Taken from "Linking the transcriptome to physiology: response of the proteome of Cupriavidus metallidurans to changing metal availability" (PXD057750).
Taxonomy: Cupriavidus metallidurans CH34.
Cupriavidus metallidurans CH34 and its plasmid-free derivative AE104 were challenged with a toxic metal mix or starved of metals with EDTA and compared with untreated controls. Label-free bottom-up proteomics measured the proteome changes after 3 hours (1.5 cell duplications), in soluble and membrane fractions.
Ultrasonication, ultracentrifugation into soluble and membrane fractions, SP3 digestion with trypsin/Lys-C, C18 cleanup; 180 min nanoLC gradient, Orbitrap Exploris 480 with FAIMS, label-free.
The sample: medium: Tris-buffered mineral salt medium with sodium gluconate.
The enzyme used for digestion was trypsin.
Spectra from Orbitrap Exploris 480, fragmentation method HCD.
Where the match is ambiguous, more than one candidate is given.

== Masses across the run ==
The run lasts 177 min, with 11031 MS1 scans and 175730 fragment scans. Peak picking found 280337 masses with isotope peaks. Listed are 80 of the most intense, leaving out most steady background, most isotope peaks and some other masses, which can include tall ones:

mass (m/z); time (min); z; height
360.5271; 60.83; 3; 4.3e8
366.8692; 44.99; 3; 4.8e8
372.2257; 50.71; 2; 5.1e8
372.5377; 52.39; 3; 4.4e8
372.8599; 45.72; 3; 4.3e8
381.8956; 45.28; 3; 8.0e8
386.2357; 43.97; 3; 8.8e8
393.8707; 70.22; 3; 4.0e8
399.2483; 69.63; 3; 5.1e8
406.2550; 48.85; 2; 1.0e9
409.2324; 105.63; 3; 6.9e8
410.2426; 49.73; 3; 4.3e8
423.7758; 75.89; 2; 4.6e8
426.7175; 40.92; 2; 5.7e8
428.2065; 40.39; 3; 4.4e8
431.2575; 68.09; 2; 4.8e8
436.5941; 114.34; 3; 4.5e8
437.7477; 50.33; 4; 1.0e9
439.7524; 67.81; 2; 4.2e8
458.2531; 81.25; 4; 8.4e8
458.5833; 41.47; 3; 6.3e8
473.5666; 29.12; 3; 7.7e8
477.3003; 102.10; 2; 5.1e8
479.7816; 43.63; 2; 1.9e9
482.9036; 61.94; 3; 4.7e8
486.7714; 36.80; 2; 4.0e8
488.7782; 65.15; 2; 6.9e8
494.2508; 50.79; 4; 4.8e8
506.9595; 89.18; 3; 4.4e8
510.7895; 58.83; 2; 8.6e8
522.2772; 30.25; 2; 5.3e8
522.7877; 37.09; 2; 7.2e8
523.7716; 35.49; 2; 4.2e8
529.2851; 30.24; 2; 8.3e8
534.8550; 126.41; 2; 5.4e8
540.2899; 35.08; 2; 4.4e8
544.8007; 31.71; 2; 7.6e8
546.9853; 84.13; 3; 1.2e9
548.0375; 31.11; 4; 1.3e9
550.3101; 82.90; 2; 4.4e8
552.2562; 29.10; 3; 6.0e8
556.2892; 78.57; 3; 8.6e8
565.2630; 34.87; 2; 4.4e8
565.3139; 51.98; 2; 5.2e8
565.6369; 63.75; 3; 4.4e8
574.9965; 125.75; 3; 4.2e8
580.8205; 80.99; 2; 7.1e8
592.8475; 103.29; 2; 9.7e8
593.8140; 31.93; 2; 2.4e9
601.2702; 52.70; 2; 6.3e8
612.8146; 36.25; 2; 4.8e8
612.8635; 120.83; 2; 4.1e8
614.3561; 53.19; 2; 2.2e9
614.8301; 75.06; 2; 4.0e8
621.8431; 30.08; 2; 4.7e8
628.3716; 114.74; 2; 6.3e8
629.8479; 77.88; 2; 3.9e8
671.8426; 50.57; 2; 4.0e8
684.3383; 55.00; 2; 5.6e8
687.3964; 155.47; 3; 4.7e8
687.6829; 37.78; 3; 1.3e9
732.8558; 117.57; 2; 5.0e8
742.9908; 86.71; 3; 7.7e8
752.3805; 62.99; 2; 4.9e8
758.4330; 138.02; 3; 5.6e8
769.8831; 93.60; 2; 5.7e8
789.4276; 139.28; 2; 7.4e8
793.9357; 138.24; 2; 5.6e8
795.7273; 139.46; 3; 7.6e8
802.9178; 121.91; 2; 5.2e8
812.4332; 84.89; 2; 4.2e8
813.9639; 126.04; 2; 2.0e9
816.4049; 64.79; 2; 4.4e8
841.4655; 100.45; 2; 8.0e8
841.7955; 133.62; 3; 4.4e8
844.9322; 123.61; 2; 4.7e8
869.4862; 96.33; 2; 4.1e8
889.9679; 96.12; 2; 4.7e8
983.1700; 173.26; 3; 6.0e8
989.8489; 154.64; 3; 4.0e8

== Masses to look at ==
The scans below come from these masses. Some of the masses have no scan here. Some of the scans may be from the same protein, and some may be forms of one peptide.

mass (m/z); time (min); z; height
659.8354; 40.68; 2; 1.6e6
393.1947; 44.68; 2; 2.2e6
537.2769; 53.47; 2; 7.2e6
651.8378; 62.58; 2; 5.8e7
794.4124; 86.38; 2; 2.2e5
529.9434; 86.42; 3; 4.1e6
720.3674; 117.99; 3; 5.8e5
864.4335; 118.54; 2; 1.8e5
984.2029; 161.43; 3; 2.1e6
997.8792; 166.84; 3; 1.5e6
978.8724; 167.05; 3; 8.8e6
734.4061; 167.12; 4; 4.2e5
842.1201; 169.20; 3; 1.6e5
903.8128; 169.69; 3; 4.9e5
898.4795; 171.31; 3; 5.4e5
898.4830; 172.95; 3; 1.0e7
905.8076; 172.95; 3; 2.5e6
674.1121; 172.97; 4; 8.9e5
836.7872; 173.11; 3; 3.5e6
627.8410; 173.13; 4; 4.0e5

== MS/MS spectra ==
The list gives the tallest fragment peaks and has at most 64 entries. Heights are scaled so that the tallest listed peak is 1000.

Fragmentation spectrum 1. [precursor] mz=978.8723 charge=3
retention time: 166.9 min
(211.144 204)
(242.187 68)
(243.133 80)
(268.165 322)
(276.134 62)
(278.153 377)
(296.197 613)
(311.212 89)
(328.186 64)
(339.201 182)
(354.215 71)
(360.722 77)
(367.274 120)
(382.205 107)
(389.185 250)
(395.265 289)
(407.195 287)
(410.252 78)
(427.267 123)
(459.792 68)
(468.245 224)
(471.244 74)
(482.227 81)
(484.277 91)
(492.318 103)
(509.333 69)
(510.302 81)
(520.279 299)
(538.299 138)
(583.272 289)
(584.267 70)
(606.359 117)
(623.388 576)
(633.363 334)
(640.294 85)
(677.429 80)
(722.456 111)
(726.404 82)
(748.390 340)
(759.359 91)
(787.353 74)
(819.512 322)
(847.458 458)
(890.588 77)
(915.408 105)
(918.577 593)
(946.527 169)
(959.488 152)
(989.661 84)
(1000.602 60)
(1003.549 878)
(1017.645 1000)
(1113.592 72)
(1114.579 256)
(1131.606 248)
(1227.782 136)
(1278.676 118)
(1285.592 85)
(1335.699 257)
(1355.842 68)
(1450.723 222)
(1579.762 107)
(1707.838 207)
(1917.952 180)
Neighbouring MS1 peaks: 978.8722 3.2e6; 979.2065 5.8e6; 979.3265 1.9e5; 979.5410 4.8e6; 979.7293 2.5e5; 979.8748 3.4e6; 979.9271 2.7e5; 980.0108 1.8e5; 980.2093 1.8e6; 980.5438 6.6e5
Candidate: LKANPVPVVVPIGAEDGFQGVVDLLEMK
Confidence: 0.99
Fragment ions:
(211.144 204) = int. PI
(242.187 68) = b2
(243.133 80) = int. LE
(268.165 322) = int. PIG
(276.134 62) = int. FQ
(278.153 377) = y2
(296.197 613) = b3-NH3
(311.212 89) = ?
(328.186 64) = int. VDL
(339.201 182) = int. PIGA
(354.215 71) = ?
(360.722 77) = b7++
(367.274 120) = ?
(382.205 107) = ?
(389.185 250) = y3-H2O
(395.265 289) = int. VPVV
(407.195 287) = y3
(410.252 78) = ?
(427.267 123) = b4
(459.792 68) = b9++
(468.245 224) = int. PIGAE
(471.244 74) = int. DLLE
(482.227 81) = ?
(484.277 91) = ?
(492.318 103) = int. PVPVV
(509.333 69) = ?
(510.302 81) = ?
(520.279 299) = y4
(538.299 138) = ?
(583.272 289) = int. PIGAED
(584.267 70) = ?
(606.359 117) = b6-NH3
(623.388 576) = b6
(633.363 334) = y5
(640.294 85) = ?
(677.429 80) = ?
(722.456 111) = ?
(726.404 82) = ?
(748.390 340) = y6
(759.359 91) = ?
(787.353 74) = ?
(819.512 322) = b8
(847.458 458) = y7
(890.588 77) = a9
(915.408 105) = ?
(918.577 593) = b9
(946.527 169) = y8
(959.488 152) = y18++
(989.661 84) = ?
(1000.602 60) = ?
(1003.549 878) = y9
(1017.645 1000) = b10
(1113.592 72) = y10-H2O
(1114.579 256) = y10-NH3
(1131.606 248) = y10
(1227.782 136) = b12
(1278.676 118) = y11
(1285.592 85) = ?
(1335.699 257) = y12
(1355.842 68) = b14
(1450.723 222) = y13
(1579.762 107) = y14
(1707.838 207) = y16
(1917.952 180) = y18

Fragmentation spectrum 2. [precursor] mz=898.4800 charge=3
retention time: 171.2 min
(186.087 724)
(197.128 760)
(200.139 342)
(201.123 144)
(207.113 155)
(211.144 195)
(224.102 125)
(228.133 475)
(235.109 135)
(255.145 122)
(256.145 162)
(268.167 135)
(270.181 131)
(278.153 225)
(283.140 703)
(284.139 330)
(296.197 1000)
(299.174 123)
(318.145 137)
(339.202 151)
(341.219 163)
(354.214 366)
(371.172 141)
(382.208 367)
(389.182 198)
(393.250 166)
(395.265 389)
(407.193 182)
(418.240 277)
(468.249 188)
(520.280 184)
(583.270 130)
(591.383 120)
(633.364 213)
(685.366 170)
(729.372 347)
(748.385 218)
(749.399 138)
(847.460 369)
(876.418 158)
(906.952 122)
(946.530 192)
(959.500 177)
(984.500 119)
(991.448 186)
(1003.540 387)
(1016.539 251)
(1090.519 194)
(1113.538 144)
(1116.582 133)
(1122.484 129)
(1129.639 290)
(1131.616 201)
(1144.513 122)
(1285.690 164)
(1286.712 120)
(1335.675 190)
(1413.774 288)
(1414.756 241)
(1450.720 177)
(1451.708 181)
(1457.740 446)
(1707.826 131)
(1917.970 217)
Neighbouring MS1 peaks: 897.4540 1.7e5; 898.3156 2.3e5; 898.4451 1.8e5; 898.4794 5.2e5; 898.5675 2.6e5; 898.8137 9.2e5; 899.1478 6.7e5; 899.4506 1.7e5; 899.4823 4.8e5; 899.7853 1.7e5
Compared with scan 1, the neutral mass is about 241.18 Da lighter. Shared peaks include scan 1's y8, y9, y10, y12, y13, y16, y18 and y18++. Shifted by that mass: scan 1's b4 to 186.087 (b2 here), b6 to 382.208 (b4 here).
Candidate: ANPVPVVVPIGAEDGFQGVVDLLEMK
Confidence: 0.99
Fragment ions:
(186.087 724) = b2
(197.128 760) = ?
(200.139 342) = ?
(201.123 144) = ?
(207.113 155) = ?
(211.144 195) = ?
(224.102 125) = ?
(228.133 475) = ?
(235.109 135) = ?
(255.145 122) = a3
(256.145 162) = ?
(268.167 135) = int. PIG
(270.181 131) = ?
(278.153 225) = y2
(283.140 703) = b3
(284.139 330) = ?
(296.197 1000) = int. VPV
(299.174 123) = ?
(318.145 137) = ?
(339.202 151) = int. PIGA
(341.219 163) = ?
(354.214 366) = a4
(371.172 141) = ?
(382.208 367) = b4
(389.182 198) = y3-H2O
(393.250 166) = int. PVPV
(395.265 389) = int. VPVV
(407.193 182) = y3
(418.240 277) = ?
(468.249 188) = ?
(520.280 184) = y4
(583.270 130) = int. PIGAED
(591.383 120) = int. PVPVVV
(633.364 213) = y5
(685.366 170) = ?
(729.372 347) = ?
(748.385 218) = y6
(749.399 138) = ?
(847.460 369) = y7
(876.418 158) = ?
(906.952 122) = ?
(946.530 192) = y8
(959.500 177) = y18++
(984.500 119) = ?
(991.448 186) = ?
(1003.540 387) = y9
(1016.539 251) = ?
(1090.519 194) = ?
(1113.538 144) = ?
(1116.582 133) = ?
(1122.484 129) = ?
(1129.639 290) = ?
(1131.616 201) = y10
(1144.513 122) = ?
(1285.690 164) = ?
(1286.712 120) = ?
(1335.675 190) = y12
(1413.774 288) = ?
(1414.756 241) = ?
(1450.720 177) = y13
(1451.708 181) = ?
(1457.740 446) = ?
(1707.826 131) = y16
(1917.970 217) = y18

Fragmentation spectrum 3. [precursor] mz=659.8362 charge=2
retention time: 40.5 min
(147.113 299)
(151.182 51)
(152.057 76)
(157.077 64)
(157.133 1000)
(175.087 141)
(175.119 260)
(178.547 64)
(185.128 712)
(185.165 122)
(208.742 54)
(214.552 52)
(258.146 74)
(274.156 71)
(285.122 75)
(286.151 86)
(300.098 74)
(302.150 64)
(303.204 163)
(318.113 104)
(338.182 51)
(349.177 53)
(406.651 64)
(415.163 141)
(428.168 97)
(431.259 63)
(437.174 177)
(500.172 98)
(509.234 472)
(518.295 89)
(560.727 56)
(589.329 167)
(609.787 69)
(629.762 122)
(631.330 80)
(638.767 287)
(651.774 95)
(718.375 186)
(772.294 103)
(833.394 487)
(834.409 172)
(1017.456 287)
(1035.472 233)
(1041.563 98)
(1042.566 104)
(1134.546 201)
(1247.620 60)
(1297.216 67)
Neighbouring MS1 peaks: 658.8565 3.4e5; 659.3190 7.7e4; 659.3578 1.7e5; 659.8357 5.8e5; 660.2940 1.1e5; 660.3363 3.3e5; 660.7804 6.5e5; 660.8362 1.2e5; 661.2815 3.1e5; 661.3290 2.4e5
Candidate: AIVW(ox)DEASQGVK
Confidence: 0.90
Fragment ions:
(147.113 299) = y1
(151.182 51) = ?
(152.057 76) = ?
(157.077 64) = ?
(157.133 1000) = a2
(175.087 141) = ?
(175.119 260) = ?
(178.547 64) = ?
(185.128 712) = b2
(185.165 122) = ?
(208.742 54) = ?
(214.552 52) = ?
(258.146 74) = ?
(274.156 71) = int. VW(ox)-CO
(285.122 75) = ?
(286.151 86) = ?
(300.098 74) = ?
(302.150 64) = int. VW(ox)
(303.204 163) = y3
(318.113 104) = ?
(338.182 51) = ?
(349.177 53) = ?
(406.651 64) = ?
(415.163 141) = ?
(428.168 97) = ?
(431.259 63) = y4
(437.174 177) = ?
(500.172 98) = ?
(509.234 472) = y9-H2O++
(518.295 89) = y5
(560.727 56) = ?
(589.329 167) = y6
(609.787 69) = ?
(629.762 122) = ?
(631.330 80) = ?
(638.767 287) = ?
(651.774 95) = ?
(718.375 186) = y7
(772.294 103) = ?
(833.394 487) = y8
(834.409 172) = ?
(1017.456 287) = y9-H2O
(1035.472 233) = y9
(1041.563 98) = ?
(1042.566 104) = ?
(1134.546 201) = y10
(1247.620 60) = y11
(1297.216 67) = ?

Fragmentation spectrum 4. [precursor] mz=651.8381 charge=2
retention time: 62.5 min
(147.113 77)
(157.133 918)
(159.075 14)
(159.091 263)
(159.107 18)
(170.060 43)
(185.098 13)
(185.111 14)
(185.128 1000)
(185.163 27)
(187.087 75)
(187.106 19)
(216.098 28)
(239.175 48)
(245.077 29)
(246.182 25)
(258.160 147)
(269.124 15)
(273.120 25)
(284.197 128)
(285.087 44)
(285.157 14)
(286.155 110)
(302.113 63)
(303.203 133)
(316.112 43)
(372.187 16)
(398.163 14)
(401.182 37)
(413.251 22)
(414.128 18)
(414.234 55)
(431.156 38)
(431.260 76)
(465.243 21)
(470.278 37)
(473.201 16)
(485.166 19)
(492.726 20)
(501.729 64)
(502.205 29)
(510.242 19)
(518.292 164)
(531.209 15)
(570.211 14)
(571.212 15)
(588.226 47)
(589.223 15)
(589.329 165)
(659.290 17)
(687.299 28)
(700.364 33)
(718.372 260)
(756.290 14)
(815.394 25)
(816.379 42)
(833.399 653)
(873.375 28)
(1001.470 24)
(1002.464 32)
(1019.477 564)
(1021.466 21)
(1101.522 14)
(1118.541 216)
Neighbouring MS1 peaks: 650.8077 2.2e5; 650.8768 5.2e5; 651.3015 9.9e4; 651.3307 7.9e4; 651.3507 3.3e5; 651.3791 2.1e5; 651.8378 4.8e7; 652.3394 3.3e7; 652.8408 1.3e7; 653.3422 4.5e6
Compared with scan 3, the neutral mass is about 16.00 Da lighter. Shared peaks include scan 3's b2, y1, y3, y4, y5, y6, y7 and y8. Moved by the same mass: that scan's y9 to 1019.477, y10 to 1118.541.
Candidate: AIVWDEASQGVK
Confidence: 0.99
Fragment ions:
(147.113 77) = y1
(157.133 918) = a2
(159.075 14) = int. AS
(159.091 263) = immonium W
(159.107 18) = ?
(170.060 43) = ?
(185.098 13) = ?
(185.111 14) = ?
(185.128 1000) = b2
(185.163 27) = ?
(187.087 75) = ?
(187.106 19) = ?
(216.098 28) = int. SQ
(239.175 48) = ?
(245.077 29) = int. DE
(246.182 25) = y2
(258.160 147) = int. VW-CO
(269.124 15) = ?
(273.120 25) = int. SQG
(284.197 128) = b3
(285.087 44) = ?
(285.157 14) = int. QGV
(286.155 110) = int. VW
(302.113 63) = int. WD
(303.203 133) = y3
(316.112 43) = int. DEA
(372.187 16) = int. SQGV
(398.163 14) = ?
(401.182 37) = int. VWD
(413.251 22) = y4-H2O
(414.128 18) = ?
(414.234 55) = y4-NH3
(431.156 38) = int. WDE
(431.260 76) = y4
(465.243 21) = ?
(470.278 37) = b4
(473.201 16) = ?
(485.166 19) = ?
(492.726 20) = ?
(501.729 64) = y9-NH3++
(502.205 29) = ?
(510.242 19) = y9++
(518.292 164) = y5
(531.209 15) = ?
(570.211 14) = ?
(571.212 15) = ?
(588.226 47) = ?
(589.223 15) = ?
(589.329 165) = y6
(659.290 17) = ?
(687.299 28) = ?
(700.364 33) = y7-H2O
(718.372 260) = y7
(756.290 14) = ?
(815.394 25) = y8-H2O
(816.379 42) = y8-NH3
(833.399 653) = y8
(873.375 28) = ?
(1001.470 24) = y9-H2O
(1002.464 32) = ?
(1019.477 564) = y9
(1021.466 21) = ?
(1101.522 14) = y10-NH3
(1118.541 216) = y10

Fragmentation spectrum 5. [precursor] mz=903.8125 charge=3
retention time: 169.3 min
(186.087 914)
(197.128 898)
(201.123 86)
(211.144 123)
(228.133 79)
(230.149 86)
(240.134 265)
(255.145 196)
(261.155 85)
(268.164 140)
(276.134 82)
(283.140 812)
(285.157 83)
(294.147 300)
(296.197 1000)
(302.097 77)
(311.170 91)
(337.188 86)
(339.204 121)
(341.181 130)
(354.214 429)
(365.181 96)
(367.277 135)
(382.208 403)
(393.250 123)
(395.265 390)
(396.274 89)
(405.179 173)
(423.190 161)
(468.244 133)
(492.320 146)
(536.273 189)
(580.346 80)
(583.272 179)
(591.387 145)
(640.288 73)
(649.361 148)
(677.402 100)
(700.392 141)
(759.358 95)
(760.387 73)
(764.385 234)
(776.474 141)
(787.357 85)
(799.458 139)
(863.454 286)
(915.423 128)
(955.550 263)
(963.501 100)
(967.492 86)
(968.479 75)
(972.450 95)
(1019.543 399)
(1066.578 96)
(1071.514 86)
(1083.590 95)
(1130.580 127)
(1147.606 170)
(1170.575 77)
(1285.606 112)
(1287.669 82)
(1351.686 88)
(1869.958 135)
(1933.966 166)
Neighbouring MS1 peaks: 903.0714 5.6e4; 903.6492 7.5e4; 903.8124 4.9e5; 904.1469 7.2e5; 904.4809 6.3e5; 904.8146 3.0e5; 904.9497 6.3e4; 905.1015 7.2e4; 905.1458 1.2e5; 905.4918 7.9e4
Compared with scan 2, the neutral mass is about 16.00 Da heavier. Shared peaks include that scan's b2, b3 and b4. Moved by the same mass: that scan's y2 to 294.147, y3 to 423.190, y4 to 536.273, y5 to 649.361, y6 to 764.385.
Candidate: ANPVPVVVPIGAEDGFQGVVDLLEM(ox)K
Confidence: 0.99
Fragment ions:
(186.087 914) = b2
(197.128 898) = int. PV
(201.123 86) = ?
(211.144 123) = int. PI
(228.133 79) = ?
(230.149 86) = y2-CH4SO
(240.134 265) = ?
(255.145 196) = a3
(261.155 85) = ?
(268.164 140) = int. PIG
(276.134 82) = int. FQ
(283.140 812) = b3
(285.157 83) = int. QGV
(294.147 300) = y2
(296.197 1000) = int. VPV
(302.097 77) = int. EDG
(311.170 91) = int. NPV
(337.188 86) = ?
(339.204 121) = int. PIGA
(341.181 130) = ?
(354.214 429) = a4
(365.181 96) = b4-NH3
(367.277 135) = ?
(382.208 403) = b4
(393.250 123) = int. PVPV
(395.265 390) = int. VPVV
(396.274 89) = ?
(405.179 173) = y3-H2O
(423.190 161) = y3
(468.244 133) = int. PIGAE
(492.320 146) = int. PVPVV
(536.273 189) = y4
(580.346 80) = ?
(583.272 179) = int. PIGAED
(591.387 145) = int. PVPVVV
(640.288 73) = ?
(649.361 148) = y5
(677.402 100) = b7
(700.392 141) = y6-CH4SO
(759.358 95) = ?
(760.387 73) = ?
(764.385 234) = y6
(776.474 141) = b8
(787.357 85) = ?
(799.458 139) = y7-CH4SO
(863.454 286) = y7
(915.423 128) = ?
(955.550 263) = y9-CH4SO
(963.501 100) = ?
(967.492 86) = y18++
(968.479 75) = ?
(972.450 95) = ?
(1019.543 399) = y9
(1066.578 96) = ?
(1071.514 86) = ?
(1083.590 95) = ?
(1130.580 127) = y10-NH3
(1147.606 170) = y10
(1170.575 77) = ?
(1285.606 112) = ?
(1287.669 82) = ?
(1351.686 88) = y12
(1869.958 135) = y18-CH4SO
(1933.966 166) = y18

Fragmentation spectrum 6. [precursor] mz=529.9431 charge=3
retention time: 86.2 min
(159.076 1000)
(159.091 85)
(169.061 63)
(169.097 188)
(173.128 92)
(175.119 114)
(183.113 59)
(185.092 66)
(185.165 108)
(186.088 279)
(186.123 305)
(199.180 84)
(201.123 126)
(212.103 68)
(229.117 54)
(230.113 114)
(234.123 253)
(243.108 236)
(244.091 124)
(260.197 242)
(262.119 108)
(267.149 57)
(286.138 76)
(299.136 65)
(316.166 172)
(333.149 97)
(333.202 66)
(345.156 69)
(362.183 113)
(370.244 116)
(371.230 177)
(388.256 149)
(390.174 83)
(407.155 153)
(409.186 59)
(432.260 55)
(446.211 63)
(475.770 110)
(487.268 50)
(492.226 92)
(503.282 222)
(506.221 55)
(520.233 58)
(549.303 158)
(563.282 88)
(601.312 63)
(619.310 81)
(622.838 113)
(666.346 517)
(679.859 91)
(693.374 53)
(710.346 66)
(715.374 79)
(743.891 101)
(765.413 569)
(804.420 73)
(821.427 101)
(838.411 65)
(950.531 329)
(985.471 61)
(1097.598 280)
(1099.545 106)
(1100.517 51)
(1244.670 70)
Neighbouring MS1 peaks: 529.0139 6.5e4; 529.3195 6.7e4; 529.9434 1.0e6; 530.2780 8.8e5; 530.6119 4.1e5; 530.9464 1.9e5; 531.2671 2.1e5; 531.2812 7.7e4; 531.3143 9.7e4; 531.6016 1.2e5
Candidate: TGANFFK(cam)VYDQLK
Confidence: 0.90
Fragment ions:
(159.076 1000) = b2
(159.091 85) = ?
(169.061 63) = ?
(169.097 188) = ?
(173.128 92) = ?
(175.119 114) = ?
(183.113 59) = ?
(185.092 66) = ?
(185.165 108) = ?
(186.088 279) = int. AN
(186.123 305) = ?
(199.180 84) = ?
(201.123 126) = ?
(212.103 68) = b3-H2O
(229.117 54) = ?
(230.113 114) = b3
(234.123 253) = int. NF-CO
(243.108 236) = int. GAN
(244.091 124) = int. DQ
(260.197 242) = y2
(262.119 108) = int. NF
(267.149 57) = ?
(286.138 76) = ?
(299.136 65) = ?
(316.166 172) = ?
(333.149 97) = ?
(333.202 66) = ?
(345.156 69) = ?
(362.183 113) = ?
(370.244 116) = y3-H2O
(371.230 177) = y3-NH3
(388.256 149) = y3
(390.174 83) = ?
(407.155 153) = int. YDQ
(409.186 59) = int. NFF
(432.260 55) = int. FK(cam)V
(446.211 63) = ?
(475.770 110) = y7++
(487.268 50) = ?
(492.226 92) = ?
(503.282 222) = y4
(506.221 55) = int. VYDQ
(520.233 58) = ?
(549.303 158) = y8++
(563.282 88) = int. K(cam)VYD
(601.312 63) = ?
(619.310 81) = ?
(622.838 113) = y9++
(666.346 517) = y5
(679.859 91) = y10++
(693.374 53) = ?
(710.346 66) = ?
(715.374 79) = y11++
(743.891 101) = y12++
(765.413 569) = y6
(804.420 73) = ?
(821.427 101) = ?
(838.411 65) = ?
(950.531 329) = y7
(985.471 61) = ?
(1097.598 280) = y8
(1099.545 106) = ?
(1100.517 51) = ?
(1244.670 70) = y9

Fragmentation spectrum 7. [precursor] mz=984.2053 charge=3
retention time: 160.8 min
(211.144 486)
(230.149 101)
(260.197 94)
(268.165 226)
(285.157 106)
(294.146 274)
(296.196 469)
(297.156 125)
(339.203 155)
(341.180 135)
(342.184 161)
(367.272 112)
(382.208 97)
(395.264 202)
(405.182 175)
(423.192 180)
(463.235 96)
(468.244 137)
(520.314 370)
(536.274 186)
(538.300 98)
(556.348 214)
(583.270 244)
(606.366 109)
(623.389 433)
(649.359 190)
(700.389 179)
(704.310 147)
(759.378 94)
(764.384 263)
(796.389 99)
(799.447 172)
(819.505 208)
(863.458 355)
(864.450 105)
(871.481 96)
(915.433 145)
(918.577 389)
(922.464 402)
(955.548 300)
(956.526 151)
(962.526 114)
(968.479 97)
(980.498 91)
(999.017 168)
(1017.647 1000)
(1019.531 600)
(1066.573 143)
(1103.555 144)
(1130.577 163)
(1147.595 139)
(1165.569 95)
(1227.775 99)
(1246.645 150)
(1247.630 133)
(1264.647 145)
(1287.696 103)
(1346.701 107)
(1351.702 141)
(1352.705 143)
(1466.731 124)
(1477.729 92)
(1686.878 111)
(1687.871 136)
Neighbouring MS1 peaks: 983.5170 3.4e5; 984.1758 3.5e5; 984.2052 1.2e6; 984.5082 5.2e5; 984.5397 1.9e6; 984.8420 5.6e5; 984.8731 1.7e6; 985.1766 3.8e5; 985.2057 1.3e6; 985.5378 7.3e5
Compared with scan 1, the neutral mass is about 16.00 Da heavier. Shared peaks include that scan's b6, b8, b9, b10 and b12. Shifted by that mass: that scan's y2 to 294.146, y3 to 423.192, y4 to 536.274, y5 to 649.359, y6 to 764.384.
Candidate: LKANPVPVVVPIGAEDGFQGVVDLLEM(ox)K
Confidence: 0.99
Fragment ions:
(211.144 486) = int. PI
(230.149 101) = y2-CH4SO
(260.197 94) = ?
(268.165 226) = int. PIG
(285.157 106) = int. QGV
(294.146 274) = y2
(296.196 469) = b3-NH3
(297.156 125) = ?
(339.203 155) = int. PIGA
(341.180 135) = ?
(342.184 161) = ?
(367.272 112) = ?
(382.208 97) = int. ANPV
(395.264 202) = int. VPVV
(405.182 175) = y3-H2O
(423.192 180) = y3
(463.235 96) = ?
(468.244 137) = int. PIGAE
(520.314 370) = ?
(536.274 186) = y4
(538.300 98) = ?
(556.348 214) = ?
(583.270 244) = int. PIGAED
(606.366 109) = b6-NH3
(623.389 433) = b6
(649.359 190) = y5
(700.389 179) = y6-CH4SO
(704.310 147) = ?
(759.378 94) = ?
(764.384 263) = y6
(796.389 99) = ?
(799.447 172) = ?
(819.505 208) = b8
(863.458 355) = y7
(864.450 105) = ?
(871.481 96) = ?
(915.433 145) = ?
(918.577 389) = b9
(922.464 402) = ?
(955.548 300) = y9-CH4SO
(956.526 151) = ?
(962.526 114) = y8
(968.479 97) = ?
(980.498 91) = ?
(999.017 168) = ?
(1017.647 1000) = b10
(1019.531 600) = y9
(1066.573 143) = ?
(1103.555 144) = ?
(1130.577 163) = y10-NH3
(1147.595 139) = y10
(1165.569 95) = ?
(1227.775 99) = b12
(1246.645 150) = ?
(1247.630 133) = ?
(1264.647 145) = ?
(1287.696 103) = y12-CH4SO
(1346.701 107) = y26-NH3++
(1351.702 141) = y12
(1352.705 143) = y12 isotope
(1466.731 124) = y13
(1477.729 92) = ?
(1686.878 111) = ?
(1687.871 136) = ?

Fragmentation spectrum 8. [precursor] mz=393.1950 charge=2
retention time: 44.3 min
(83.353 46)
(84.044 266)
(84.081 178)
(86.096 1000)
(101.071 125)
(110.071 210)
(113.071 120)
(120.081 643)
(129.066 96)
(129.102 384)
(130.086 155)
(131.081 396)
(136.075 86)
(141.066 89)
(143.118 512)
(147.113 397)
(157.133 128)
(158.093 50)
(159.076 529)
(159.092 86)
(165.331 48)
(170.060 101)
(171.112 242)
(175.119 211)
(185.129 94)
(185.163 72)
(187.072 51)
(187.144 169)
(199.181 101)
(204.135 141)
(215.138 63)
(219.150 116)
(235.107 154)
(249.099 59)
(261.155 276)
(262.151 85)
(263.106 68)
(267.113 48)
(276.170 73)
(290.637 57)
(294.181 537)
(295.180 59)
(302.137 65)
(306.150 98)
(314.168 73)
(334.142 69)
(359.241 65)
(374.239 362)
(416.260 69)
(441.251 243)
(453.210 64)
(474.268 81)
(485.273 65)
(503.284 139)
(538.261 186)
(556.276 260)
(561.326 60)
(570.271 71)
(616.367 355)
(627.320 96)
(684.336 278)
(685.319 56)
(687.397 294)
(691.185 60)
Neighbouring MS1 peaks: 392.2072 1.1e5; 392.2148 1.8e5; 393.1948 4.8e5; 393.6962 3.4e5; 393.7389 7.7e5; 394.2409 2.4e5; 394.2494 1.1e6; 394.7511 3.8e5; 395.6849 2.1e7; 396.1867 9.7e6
Candidate: TGAN(deam)FFK
Confidence: 0.99
Fragment ions:
(83.353 46) = ?
(84.044 266) = ?
(84.081 178) = immonium K-NH3
(86.096 1000) = ?
(101.071 125) = ?
(110.071 210) = ?
(113.071 120) = ?
(120.081 643) = immonium F
(129.066 96) = ?
(129.102 384) = y1-H2O
(130.086 155) = y1-NH3
(131.081 396) = a2
(136.075 86) = ?
(141.066 89) = b2-H2O
(143.118 512) = ?
(147.113 397) = y1
(157.133 128) = ?
(158.093 50) = ?
(159.076 529) = b2
(159.092 86) = ?
(165.331 48) = ?
(170.060 101) = ?
(171.112 242) = ?
(175.119 211) = ?
(185.129 94) = ?
(185.163 72) = ?
(187.072 51) = ?
(187.144 169) = ?
(199.181 101) = ?
(204.135 141) = ?
(215.138 63) = ?
(219.150 116) = ?
(235.107 154) = ?
(249.099 59) = ?
(261.155 276) = ?
(262.151 85) = ?
(263.106 68) = ?
(267.113 48) = ?
(276.170 73) = y2-H2O
(290.637 57) = ?
(294.181 537) = y2
(295.180 59) = ?
(302.137 65) = ?
(306.150 98) = ?
(314.168 73) = ?
(334.142 69) = int. AN(deam)F
(359.241 65) = ?
(374.239 362) = ?
(416.260 69) = ?
(441.251 243) = y3
(453.210 64) = ?
(474.268 81) = ?
(485.273 65) = ?
(503.284 139) = ?
(538.261 186) = ?
(556.276 260) = y4
(561.326 60) = ?
(570.271 71) = ?
(616.367 355) = ?
(627.320 96) = ?
(684.336 278) = y6
(685.319 56) = ?
(687.397 294) = ?
(691.185 60) = ?

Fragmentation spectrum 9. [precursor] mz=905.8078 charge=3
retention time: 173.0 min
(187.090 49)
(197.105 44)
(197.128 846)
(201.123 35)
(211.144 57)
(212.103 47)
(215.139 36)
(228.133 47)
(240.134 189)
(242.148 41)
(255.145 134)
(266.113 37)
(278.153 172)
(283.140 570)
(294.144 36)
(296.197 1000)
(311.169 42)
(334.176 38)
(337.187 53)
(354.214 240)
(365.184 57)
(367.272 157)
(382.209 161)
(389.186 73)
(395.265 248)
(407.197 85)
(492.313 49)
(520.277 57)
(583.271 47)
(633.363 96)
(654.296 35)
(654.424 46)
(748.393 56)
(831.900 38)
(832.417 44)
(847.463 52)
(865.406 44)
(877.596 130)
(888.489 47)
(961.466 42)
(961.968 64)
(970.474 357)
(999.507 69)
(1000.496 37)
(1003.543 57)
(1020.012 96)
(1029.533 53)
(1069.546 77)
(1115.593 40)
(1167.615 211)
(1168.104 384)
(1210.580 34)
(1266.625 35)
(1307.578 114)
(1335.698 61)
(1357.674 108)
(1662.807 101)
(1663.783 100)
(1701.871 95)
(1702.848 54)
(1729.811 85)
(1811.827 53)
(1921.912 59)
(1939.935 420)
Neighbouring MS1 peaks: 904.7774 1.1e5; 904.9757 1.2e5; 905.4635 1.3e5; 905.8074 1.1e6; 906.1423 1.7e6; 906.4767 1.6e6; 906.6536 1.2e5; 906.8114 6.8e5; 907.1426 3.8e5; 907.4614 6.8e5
Relative to scan 2, the neutral mass is about 21.98 Da heavier. Recurring here: that scan's y2, y3, y4, y5, y6, y7, y9 and y12. Shifted by that mass, divided by the ion's charge: that scan's y16 to 1729.811, y18 to 1939.935, y18++ to 970.474.
Candidate: ANPVPVVVPIGAEDGFQGVVDLLEMK + a sodium ion in place of a proton (+21.982 Da) (site open)
Confidence: 0.90
Fragment ions:
(187.090 49) = ?
(197.105 44) = ?
(197.128 846) = ?
(201.123 35) = ?
(211.144 57) = ?
(212.103 47) = ?
(215.139 36) = ?
(228.133 47) = ?
(240.134 189) = ?
(242.148 41) = int. IGA
(255.145 134) = a3
(266.113 37) = b3-NH3
(278.153 172) = y2
(283.140 570) = b3
(294.144 36) = ?
(296.197 1000) = int. VPV
(311.169 42) = int. NPV
(334.176 38) = ?
(337.187 53) = ?
(354.214 240) = a4
(365.184 57) = b4-NH3
(367.272 157) = ?
(382.209 161) = b4
(389.186 73) = y3-H2O
(395.265 248) = int. VPVV
(407.197 85) = y3
(492.313 49) = ?
(520.277 57) = y4
(583.271 47) = ?
(633.363 96) = y5
(654.296 35) = ?
(654.424 46) = ?
(748.393 56) = y6
(831.900 38) = ?
(832.417 44) = ?
(847.463 52) = y7
(865.406 44) = y16++
(877.596 130) = ?
(888.489 47) = ?
(961.466 42) = y18-H2O++
(961.968 64) = y18-NH3++
(970.474 357) = y18++
(999.507 69) = ?
(1000.496 37) = ?
(1003.543 57) = y9
(1020.012 96) = y19++
(1029.533 53) = ?
(1069.546 77) = y20++
(1115.593 40) = ?
(1167.615 211) = y22++
(1168.104 384) = ?
(1210.580 34) = ?
(1266.625 35) = ?
(1307.578 114) = ?
(1335.698 61) = y12
(1357.674 108) = ?
(1662.807 101) = ?
(1663.783 100) = ?
(1701.871 95) = ?
(1702.848 54) = ?
(1729.811 85) = y16
(1811.827 53) = ?
(1921.912 59) = ?
(1939.935 420) = y18

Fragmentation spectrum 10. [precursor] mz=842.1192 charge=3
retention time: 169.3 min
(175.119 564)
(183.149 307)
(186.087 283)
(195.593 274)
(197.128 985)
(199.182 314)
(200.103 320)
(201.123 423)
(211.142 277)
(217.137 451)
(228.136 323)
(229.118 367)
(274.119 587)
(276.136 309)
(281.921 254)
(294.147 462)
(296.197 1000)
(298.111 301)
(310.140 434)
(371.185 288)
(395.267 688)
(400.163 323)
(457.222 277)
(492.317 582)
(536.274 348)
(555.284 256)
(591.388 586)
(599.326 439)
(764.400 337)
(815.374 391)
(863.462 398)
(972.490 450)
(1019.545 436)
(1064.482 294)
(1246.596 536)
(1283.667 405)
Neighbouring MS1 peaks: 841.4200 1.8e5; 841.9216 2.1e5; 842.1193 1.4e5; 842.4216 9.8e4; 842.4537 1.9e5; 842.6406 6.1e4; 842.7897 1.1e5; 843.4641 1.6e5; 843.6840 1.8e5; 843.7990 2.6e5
Compared with scan 5, this peptide measures about 185.08 Da lighter. Shared peaks include that scan's y2, y4, y7 and y9. Moved by the same mass: scan 5's b4 to 197.128 (b2 here), b7 to 492.317 (b5 here), b8 to 591.388 (b6 here).
Candidate: PVPVVVPIGAEDGFQGVVDLLEM(ox)K
Confidence: 0.90
Fragment ions:
(175.119 564) = ?
(183.149 307) = ?
(186.087 283) = ?
(195.593 274) = ?
(197.128 985) = b2
(199.182 314) = ?
(200.103 320) = ?
(201.123 423) = ?
(211.142 277) = ?
(217.137 451) = ?
(228.136 323) = ?
(229.118 367) = ?
(274.119 587) = ?
(276.136 309) = y2-H2O
(281.921 254) = ?
(294.147 462) = y2
(296.197 1000) = int. VPV
(298.111 301) = ?
(310.140 434) = ?
(371.185 288) = ?
(395.267 688) = int. VPVV
(400.163 323) = ?
(457.222 277) = ?
(492.317 582) = b5
(536.274 348) = y4
(555.284 256) = ?
(591.388 586) = b6
(599.326 439) = ?
(764.400 337) = ?
(815.374 391) = ?
(863.462 398) = y7
(972.490 450) = ?
(1019.545 436) = y9
(1064.482 294) = ?
(1246.596 536) = ?
(1283.667 405) = ?

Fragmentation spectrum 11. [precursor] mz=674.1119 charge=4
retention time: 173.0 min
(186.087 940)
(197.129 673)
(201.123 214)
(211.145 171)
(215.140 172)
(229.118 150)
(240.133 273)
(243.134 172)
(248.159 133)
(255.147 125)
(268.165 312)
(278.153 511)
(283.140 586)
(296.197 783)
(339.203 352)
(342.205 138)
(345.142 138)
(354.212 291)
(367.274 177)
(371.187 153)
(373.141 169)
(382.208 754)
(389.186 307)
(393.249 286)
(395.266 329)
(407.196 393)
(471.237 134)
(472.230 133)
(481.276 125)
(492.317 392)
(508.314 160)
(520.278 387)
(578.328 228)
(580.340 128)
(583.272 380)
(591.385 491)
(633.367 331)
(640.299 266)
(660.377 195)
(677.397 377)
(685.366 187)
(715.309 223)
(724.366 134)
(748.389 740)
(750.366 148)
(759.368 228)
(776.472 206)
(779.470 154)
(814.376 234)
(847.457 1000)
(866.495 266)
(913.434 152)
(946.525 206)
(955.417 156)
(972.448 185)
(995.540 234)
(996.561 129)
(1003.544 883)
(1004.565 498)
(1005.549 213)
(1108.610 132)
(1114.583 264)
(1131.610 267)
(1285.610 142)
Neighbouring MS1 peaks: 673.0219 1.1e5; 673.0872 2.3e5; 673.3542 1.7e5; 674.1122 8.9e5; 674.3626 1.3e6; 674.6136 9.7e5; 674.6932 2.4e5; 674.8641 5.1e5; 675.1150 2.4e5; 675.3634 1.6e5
Same neutral mass as scan 2, at another charge, but 2 min later. The peaks in common include scan 2's y3, y4, y5, y6, y7, y8, y9 and y10.
Candidate: ANPVPVVVPIGAEDGFQGVVDLLEMK
Confidence: 0.99
Fragment ions:
(186.087 940) = b2
(197.129 673) = int. PV
(201.123 214) = int. DL-CO
(211.145 171) = int. PI
(215.140 172) = int. LE-CO
(229.118 150) = int. DL
(240.133 273) = ?
(243.134 172) = int. LE
(248.159 133) = ?
(255.147 125) = a3
(268.165 312) = int. PIG
(278.153 511) = y2
(283.140 586) = b3
(296.197 783) = int. VPV
(339.203 352) = int. PIGA
(342.205 138) = ?
(345.142 138) = ?
(354.212 291) = a4
(367.274 177) = ?
(371.187 153) = ?
(373.141 169) = ?
(382.208 754) = b4
(389.186 307) = y3-H2O
(393.249 286) = int. PVPV
(395.266 329) = int. VPVV
(407.196 393) = y3
(471.237 134) = ?
(472.230 133) = ?
(481.276 125) = ?
(492.317 392) = int. PVPVV
(508.314 160) = ?
(520.278 387) = y4
(578.328 228) = b6
(580.340 128) = ?
(583.272 380) = int. PIGAED
(591.385 491) = int. PVPVVV
(633.367 331) = y5
(640.299 266) = ?
(660.377 195) = ?
(677.397 377) = b7
(685.366 187) = ?
(715.309 223) = ?
(724.366 134) = ?
(748.389 740) = y6
(750.366 148) = ?
(759.368 228) = ?
(776.472 206) = b8
(779.470 154) = ?
(814.376 234) = ?
(847.457 1000) = y7
(866.495 266) = ?
(913.434 152) = ?
(946.525 206) = y8
(955.417 156) = ?
(972.448 185) = ?
(995.540 234) = ?
(996.561 129) = ?
(1003.544 883) = y9
(1004.565 498) = ?
(1005.549 213) = ?
(1108.610 132) = ?
(1114.583 264) = y10-NH3
(1131.610 267) = y10
(1285.610 142) = ?
Apparently also in the isolation window: WGEVGADVVIESTGIFLTK, charge 3, m/z 674.36; its peaks: 248.159: y2, 508.314: y4, 814.376: b8, 866.495: y8, 913.434: b9, 995.540: y9

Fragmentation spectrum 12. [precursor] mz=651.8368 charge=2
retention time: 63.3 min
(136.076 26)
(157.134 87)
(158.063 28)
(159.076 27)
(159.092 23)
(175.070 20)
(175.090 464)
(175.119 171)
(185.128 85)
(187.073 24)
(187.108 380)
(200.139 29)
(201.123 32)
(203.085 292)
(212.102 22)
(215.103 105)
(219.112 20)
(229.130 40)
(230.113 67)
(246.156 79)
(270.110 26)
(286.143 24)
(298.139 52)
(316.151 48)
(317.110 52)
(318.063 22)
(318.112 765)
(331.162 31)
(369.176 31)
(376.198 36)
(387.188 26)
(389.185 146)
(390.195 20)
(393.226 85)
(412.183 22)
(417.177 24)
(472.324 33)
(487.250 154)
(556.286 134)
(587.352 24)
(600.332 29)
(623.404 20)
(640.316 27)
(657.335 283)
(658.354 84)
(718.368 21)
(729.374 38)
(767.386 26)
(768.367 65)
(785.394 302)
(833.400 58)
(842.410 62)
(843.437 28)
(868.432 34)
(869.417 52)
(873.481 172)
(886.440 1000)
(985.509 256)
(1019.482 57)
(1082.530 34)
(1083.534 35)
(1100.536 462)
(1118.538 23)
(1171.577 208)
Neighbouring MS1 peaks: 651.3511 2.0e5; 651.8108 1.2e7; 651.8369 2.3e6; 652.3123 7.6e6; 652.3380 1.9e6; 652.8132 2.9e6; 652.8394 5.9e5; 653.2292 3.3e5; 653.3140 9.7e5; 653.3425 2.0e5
The same precursor as scan 4. The peaks in common include scan 4's b2, y7, y8, y9 and y10.
Candidate: AIVWDEASQGVK
Confidence: 0.65
Other contenders: SDNLSQADILAR (confidence 0.15); other (confidence 0.20)
Fragment ions (first sequence):
(136.076 26) = ?
(157.134 87) = a2
(158.063 28) = ?
(159.076 27) = ?
(159.092 23) = immonium W
(175.070 20) = ?
(175.090 464) = ?
(175.119 171) = ?
(185.128 85) = b2
(187.073 24) = ?
(187.108 380) = ?
(200.139 29) = ?
(201.123 32) = ?
(203.085 292) = ?
(212.102 22) = ?
(215.103 105) = ?
(219.112 20) = ?
(229.130 40) = ?
(230.113 67) = ?
(246.156 79) = ?
(270.110 26) = ?
(286.143 24) = ?
(298.139 52) = ?
(316.151 48) = ?
(317.110 52) = ?
(318.063 22) = ?
(318.112 765) = ?
(331.162 31) = ?
(369.176 31) = ?
(376.198 36) = ?
(387.188 26) = ?
(389.185 146) = ?
(390.195 20) = ?
(393.226 85) = ?
(412.183 22) = ?
(417.177 24) = ?
(472.324 33) = ?
(487.250 154) = ?
(556.286 134) = ?
(587.352 24) = ?
(600.332 29) = ?
(623.404 20) = ?
(640.316 27) = ?
(657.335 283) = ?
(658.354 84) = ?
(718.368 21) = y7
(729.374 38) = ?
(767.386 26) = b7-H2O
(768.367 65) = ?
(785.394 302) = b7
(833.400 58) = y8
(842.410 62) = ?
(843.437 28) = ?
(868.432 34) = ?
(869.417 52) = ?
(873.481 172) = ?
(886.440 1000) = ?
(985.509 256) = ?
(1019.482 57) = y9
(1082.530 34) = ?
(1083.534 35) = ?
(1100.536 462) = y10-H2O
(1118.538 23) = y10
(1171.577 208) = ?
Apparently also in the isolation window: MADVTQTYFAR, charge 2, m/z 651.81; its peaks: 175.119: y1, 203.085: b2, 246.156: y2, 318.112: b3, 393.226: y3, 417.177: b4, 556.286: y4, 657.335: y5, 886.440: y7, 985.509: y8, 1171.577: y10

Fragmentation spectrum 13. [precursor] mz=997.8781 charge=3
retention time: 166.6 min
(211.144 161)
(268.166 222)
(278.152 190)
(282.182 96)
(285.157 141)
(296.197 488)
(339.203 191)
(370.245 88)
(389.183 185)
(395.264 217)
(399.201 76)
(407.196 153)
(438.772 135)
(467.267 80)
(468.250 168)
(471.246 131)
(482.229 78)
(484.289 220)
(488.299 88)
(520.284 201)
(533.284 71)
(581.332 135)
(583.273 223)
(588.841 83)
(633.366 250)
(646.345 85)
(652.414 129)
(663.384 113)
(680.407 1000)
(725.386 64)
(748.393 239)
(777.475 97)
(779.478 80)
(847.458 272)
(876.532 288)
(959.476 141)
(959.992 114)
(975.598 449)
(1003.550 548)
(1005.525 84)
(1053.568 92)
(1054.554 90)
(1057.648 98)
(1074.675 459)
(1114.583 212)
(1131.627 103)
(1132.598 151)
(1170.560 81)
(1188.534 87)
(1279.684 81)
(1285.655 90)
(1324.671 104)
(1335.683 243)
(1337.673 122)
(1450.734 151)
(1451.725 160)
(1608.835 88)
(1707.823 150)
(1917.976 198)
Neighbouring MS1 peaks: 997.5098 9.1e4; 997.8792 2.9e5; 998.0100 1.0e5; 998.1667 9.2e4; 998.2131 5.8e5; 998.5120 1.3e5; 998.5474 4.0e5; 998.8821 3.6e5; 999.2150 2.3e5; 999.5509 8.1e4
Candidate: (cam)-LKANPVPVVVPIGAEDGFQGVVDLLEMK
Confidence: 0.50
Other contenders: LK(cam)ANPVPVVVPIGAEDGFQGVVDLLEMK (confidence 0.25); other (confidence 0.25)
Fragment ions (first sequence):
(211.144 161) = int. PI
(268.166 222) = int. PIG
(278.152 190) = y2
(282.182 96) = b2-NH3
(285.157 141) = int. QGV
(296.197 488) = int. VPV
(339.203 191) = int. PIGA
(370.245 88) = b3
(389.183 185) = y3-H2O
(395.264 217) = int. VPVV
(399.201 76) = ?
(407.196 153) = y3
(438.772 135) = b8++
(467.267 80) = b4-NH3
(468.250 168) = ?
(471.246 131) = int. DLLE
(482.229 78) = ?
(484.289 220) = b4
(488.299 88) = b9++
(520.284 201) = y4
(533.284 71) = ?
(581.332 135) = b5
(583.273 223) = int. PIGAED
(588.841 83) = ?
(633.366 250) = y5
(646.345 85) = ?
(652.414 129) = a6
(663.384 113) = b6-NH3
(680.407 1000) = b6
(725.386 64) = ?
(748.393 239) = y6
(777.475 97) = b7
(779.478 80) = ?
(847.458 272) = y7
(876.532 288) = b8
(959.476 141) = y18++
(959.992 114) = ?
(975.598 449) = b9
(1003.550 548) = y9
(1005.525 84) = ?
(1053.568 92) = ?
(1054.554 90) = ?
(1057.648 98) = b10-NH3
(1074.675 459) = b10
(1114.583 212) = y10-NH3
(1131.627 103) = y10
(1132.598 151) = ?
(1170.560 81) = ?
(1188.534 87) = ?
(1279.684 81) = ?
(1285.655 90) = ?
(1324.671 104) = ?
(1335.683 243) = y12
(1337.673 122) = ?
(1450.734 151) = y13
(1451.725 160) = y13 isotope
(1608.835 88) = ?
(1707.823 150) = y16
(1917.976 198) = y18

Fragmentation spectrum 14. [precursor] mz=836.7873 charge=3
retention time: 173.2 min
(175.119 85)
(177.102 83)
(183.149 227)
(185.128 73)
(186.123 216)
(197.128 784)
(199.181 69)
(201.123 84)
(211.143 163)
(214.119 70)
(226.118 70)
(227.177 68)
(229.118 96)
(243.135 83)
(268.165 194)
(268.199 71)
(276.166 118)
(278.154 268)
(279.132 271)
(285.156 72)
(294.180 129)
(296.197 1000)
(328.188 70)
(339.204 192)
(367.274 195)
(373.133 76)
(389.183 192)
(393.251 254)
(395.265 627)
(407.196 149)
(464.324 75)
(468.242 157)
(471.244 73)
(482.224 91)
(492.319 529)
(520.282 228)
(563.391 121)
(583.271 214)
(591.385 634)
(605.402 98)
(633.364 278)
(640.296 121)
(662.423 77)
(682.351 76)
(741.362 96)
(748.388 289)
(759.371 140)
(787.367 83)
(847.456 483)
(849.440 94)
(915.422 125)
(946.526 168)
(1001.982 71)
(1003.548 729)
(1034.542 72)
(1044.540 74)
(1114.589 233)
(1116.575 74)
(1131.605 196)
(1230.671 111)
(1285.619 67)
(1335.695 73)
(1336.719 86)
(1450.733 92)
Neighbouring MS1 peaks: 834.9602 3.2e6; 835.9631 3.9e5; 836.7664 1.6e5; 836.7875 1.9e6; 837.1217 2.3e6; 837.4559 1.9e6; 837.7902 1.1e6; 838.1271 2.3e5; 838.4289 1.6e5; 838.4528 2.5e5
Relative to scan 10, the neutral mass is about 16.00 Da lighter. The peaks in common include that scan's b2, b5 and b6. Moved by the same mass: scan 10's y2 to 278.154, y4 to 520.282, y7 to 847.456, y9 to 1003.548.
Candidate: PVPVVVPIGAEDGFQGVVDLLEMK
Confidence: 0.99
Fragment ions:
(175.119 85) = ?
(177.102 83) = ?
(183.149 227) = int. PI-CO
(185.128 73) = ?
(186.123 216) = ?
(197.128 784) = b2
(199.181 69) = int. LL-CO
(201.123 84) = int. DL-CO
(211.143 163) = int. PI
(214.119 70) = ?
(226.118 70) = ?
(227.177 68) = int. LL
(229.118 96) = int. DL
(243.135 83) = int. LE
(268.165 194) = int. PIG
(268.199 71) = ?
(276.166 118) = ?
(278.154 268) = y2
(279.132 271) = ?
(285.156 72) = int. QGV
(294.180 129) = b3
(296.197 1000) = int. VPV
(328.188 70) = int. VDL
(339.204 192) = int. PIGA
(367.274 195) = ?
(373.133 76) = int. GAED
(389.183 192) = y3-H2O
(393.251 254) = b4
(395.265 627) = int. VPVV
(407.196 149) = y3
(464.324 75) = a5
(468.242 157) = int. PIGAE
(471.244 73) = int. DLLE
(482.224 91) = ?
(492.319 529) = b5
(520.282 228) = y4
(563.391 121) = a6
(583.271 214) = int. PIGAED
(591.385 634) = b6
(605.402 98) = int. PVVVPI
(633.364 278) = y5
(640.296 121) = ?
(662.423 77) = ?
(682.351 76) = ?
(741.362 96) = ?
(748.388 289) = y6
(759.371 140) = ?
(787.367 83) = ?
(847.456 483) = y7
(849.440 94) = ?
(915.422 125) = ?
(946.526 168) = y8
(1001.982 71) = ?
(1003.548 729) = y9
(1034.542 72) = ?
(1044.540 74) = ?
(1114.589 233) = y10-NH3
(1116.575 74) = ?
(1131.605 196) = y10
(1230.671 111) = b13
(1285.619 67) = ?
(1335.695 73) = y12
(1336.719 86) = ?
(1450.733 92) = y13

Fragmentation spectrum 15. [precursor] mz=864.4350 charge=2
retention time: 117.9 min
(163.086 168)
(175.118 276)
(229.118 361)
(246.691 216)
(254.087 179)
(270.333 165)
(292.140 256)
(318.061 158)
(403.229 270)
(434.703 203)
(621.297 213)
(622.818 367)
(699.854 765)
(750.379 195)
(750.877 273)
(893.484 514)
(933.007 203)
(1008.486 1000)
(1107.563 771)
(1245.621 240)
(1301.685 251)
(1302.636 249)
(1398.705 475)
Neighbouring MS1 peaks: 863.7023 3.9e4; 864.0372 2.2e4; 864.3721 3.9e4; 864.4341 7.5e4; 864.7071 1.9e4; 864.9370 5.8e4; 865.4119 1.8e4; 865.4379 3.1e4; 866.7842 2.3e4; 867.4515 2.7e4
Candidate: IDTPGHVDFTIEVER
Confidence: 0.99
Fragment ions:
(163.086 168) = ?
(175.118 276) = y1
(229.118 361) = b2
(246.691 216) = ?
(254.087 179) = ?
(270.333 165) = ?
(292.140 256) = int. PGH
(318.061 158) = ?
(403.229 270) = y3
(434.703 203) = ?
(621.297 213) = b6
(622.818 367) = y10++
(699.854 765) = y12++
(750.379 195) = y13++
(750.877 273) = y13++ isotope
(893.484 514) = y7
(933.007 203) = ?
(1008.486 1000) = y8
(1107.563 771) = y9
(1245.621 240) = ?
(1301.685 251) = ?
(1302.636 249) = ?
(1398.705 475) = y12

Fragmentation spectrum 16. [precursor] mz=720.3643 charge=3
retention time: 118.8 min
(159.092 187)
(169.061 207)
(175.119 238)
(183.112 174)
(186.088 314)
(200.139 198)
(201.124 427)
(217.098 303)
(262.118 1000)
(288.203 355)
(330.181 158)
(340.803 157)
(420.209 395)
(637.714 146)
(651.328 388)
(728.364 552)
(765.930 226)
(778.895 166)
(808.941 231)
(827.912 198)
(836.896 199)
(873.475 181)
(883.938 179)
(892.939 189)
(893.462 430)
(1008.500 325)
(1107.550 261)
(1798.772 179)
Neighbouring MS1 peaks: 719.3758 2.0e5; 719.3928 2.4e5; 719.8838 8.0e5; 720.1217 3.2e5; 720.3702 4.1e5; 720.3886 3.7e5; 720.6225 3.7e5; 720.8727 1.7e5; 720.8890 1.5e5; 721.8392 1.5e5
Candidate: FNIIDTPGH(cam)VDFTIEVER
Confidence: 0.75
Other contenders: other (confidence 0.25)
Fragment ions:
(159.092 187) = ?
(169.061 207) = ?
(175.119 238) = y1
(183.112 174) = ?
(186.088 314) = ?
(200.139 198) = ?
(201.124 427) = ?
(217.098 303) = ?
(262.118 1000) = b2
(288.203 355) = ?
(330.181 158) = ?
(340.803 157) = ?
(420.209 395) = ?
(637.714 146) = ?
(651.328 388) = y10++
(728.364 552) = y12++
(765.930 226) = ?
(778.895 166) = y13++
(808.941 231) = ?
(827.912 198) = ?
(836.896 199) = ?
(873.475 181) = ?
(883.938 179) = y15-H2O++
(892.939 189) = y15++
(893.462 430) = y7
(1008.500 325) = y8
(1107.550 261) = ?
(1798.772 179) = ?

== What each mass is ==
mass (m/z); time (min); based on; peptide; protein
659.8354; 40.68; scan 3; AIVW(ox)DEASQGVK; fusA1
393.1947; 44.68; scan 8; TGAN(deam)FFK; fusA1
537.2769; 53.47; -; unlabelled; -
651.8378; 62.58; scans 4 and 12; AIVWDEASQGVK; fusA1
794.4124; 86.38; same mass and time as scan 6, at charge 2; TGANFFK(cam)VYDQLK; fusA1
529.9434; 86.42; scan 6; TGANFFK(cam)VYDQLK; fusA1
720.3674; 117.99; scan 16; FNIIDTPGH(cam)VDFTIEVER (uncertain); fusA1, if the peptide is right
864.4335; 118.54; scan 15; IDTPGHVDFTIEVER; fusA1 (or a close relative)
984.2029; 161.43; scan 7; LKANPVPVVVPIGAEDGFQGVVDLLEM(ox)K; fusA1
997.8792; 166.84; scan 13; (cam)-LKANPVPVVVPIGAEDGFQGVVDLLEMK (only a guess); fusA1, if the peptide is right
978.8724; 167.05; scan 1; LKANPVPVVVPIGAEDGFQGVVDLLEMK; fusA1
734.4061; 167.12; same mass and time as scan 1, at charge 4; LKANPVPVVVPIGAEDGFQGVVDLLEMK; fusA1
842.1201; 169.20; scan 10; PVPVVVPIGAEDGFQGVVDLLEM(ox)K; fusA1
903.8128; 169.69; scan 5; ANPVPVVVPIGAEDGFQGVVDLLEM(ox)K; fusA1
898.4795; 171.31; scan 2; ANPVPVVVPIGAEDGFQGVVDLLEMK; fusA1
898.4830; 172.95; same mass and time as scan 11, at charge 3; ANPVPVVVPIGAEDGFQGVVDLLEMK; fusA1
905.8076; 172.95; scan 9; ANPVPVVVPIGAEDGFQGVVDLLEMK with a sodium ion in place of a proton (+21.982 Da) (unlocalised); fusA1
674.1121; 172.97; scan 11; ANPVPVVVPIGAEDGFQGVVDLLEMK; fusA1
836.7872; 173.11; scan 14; PVPVVVPIGAEDGFQGVVDLLEMK; fusA1
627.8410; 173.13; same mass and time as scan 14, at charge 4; PVPVVVPIGAEDGFQGVVDLLEMK; fusA1

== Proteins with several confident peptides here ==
- Scans 1, 2, 3, 4, 5, 6, 7, 8, 9, 10, 11, 14 and 15: 7 peptides of Elongation factor G 1 (fusA1, Q1LI29). These scans cover residues 87-101, 147-159 and 162-201 of its 703 residues. 1 of the peptides could also come from a close relative. Scans 12, 13 and 16 may belong here too.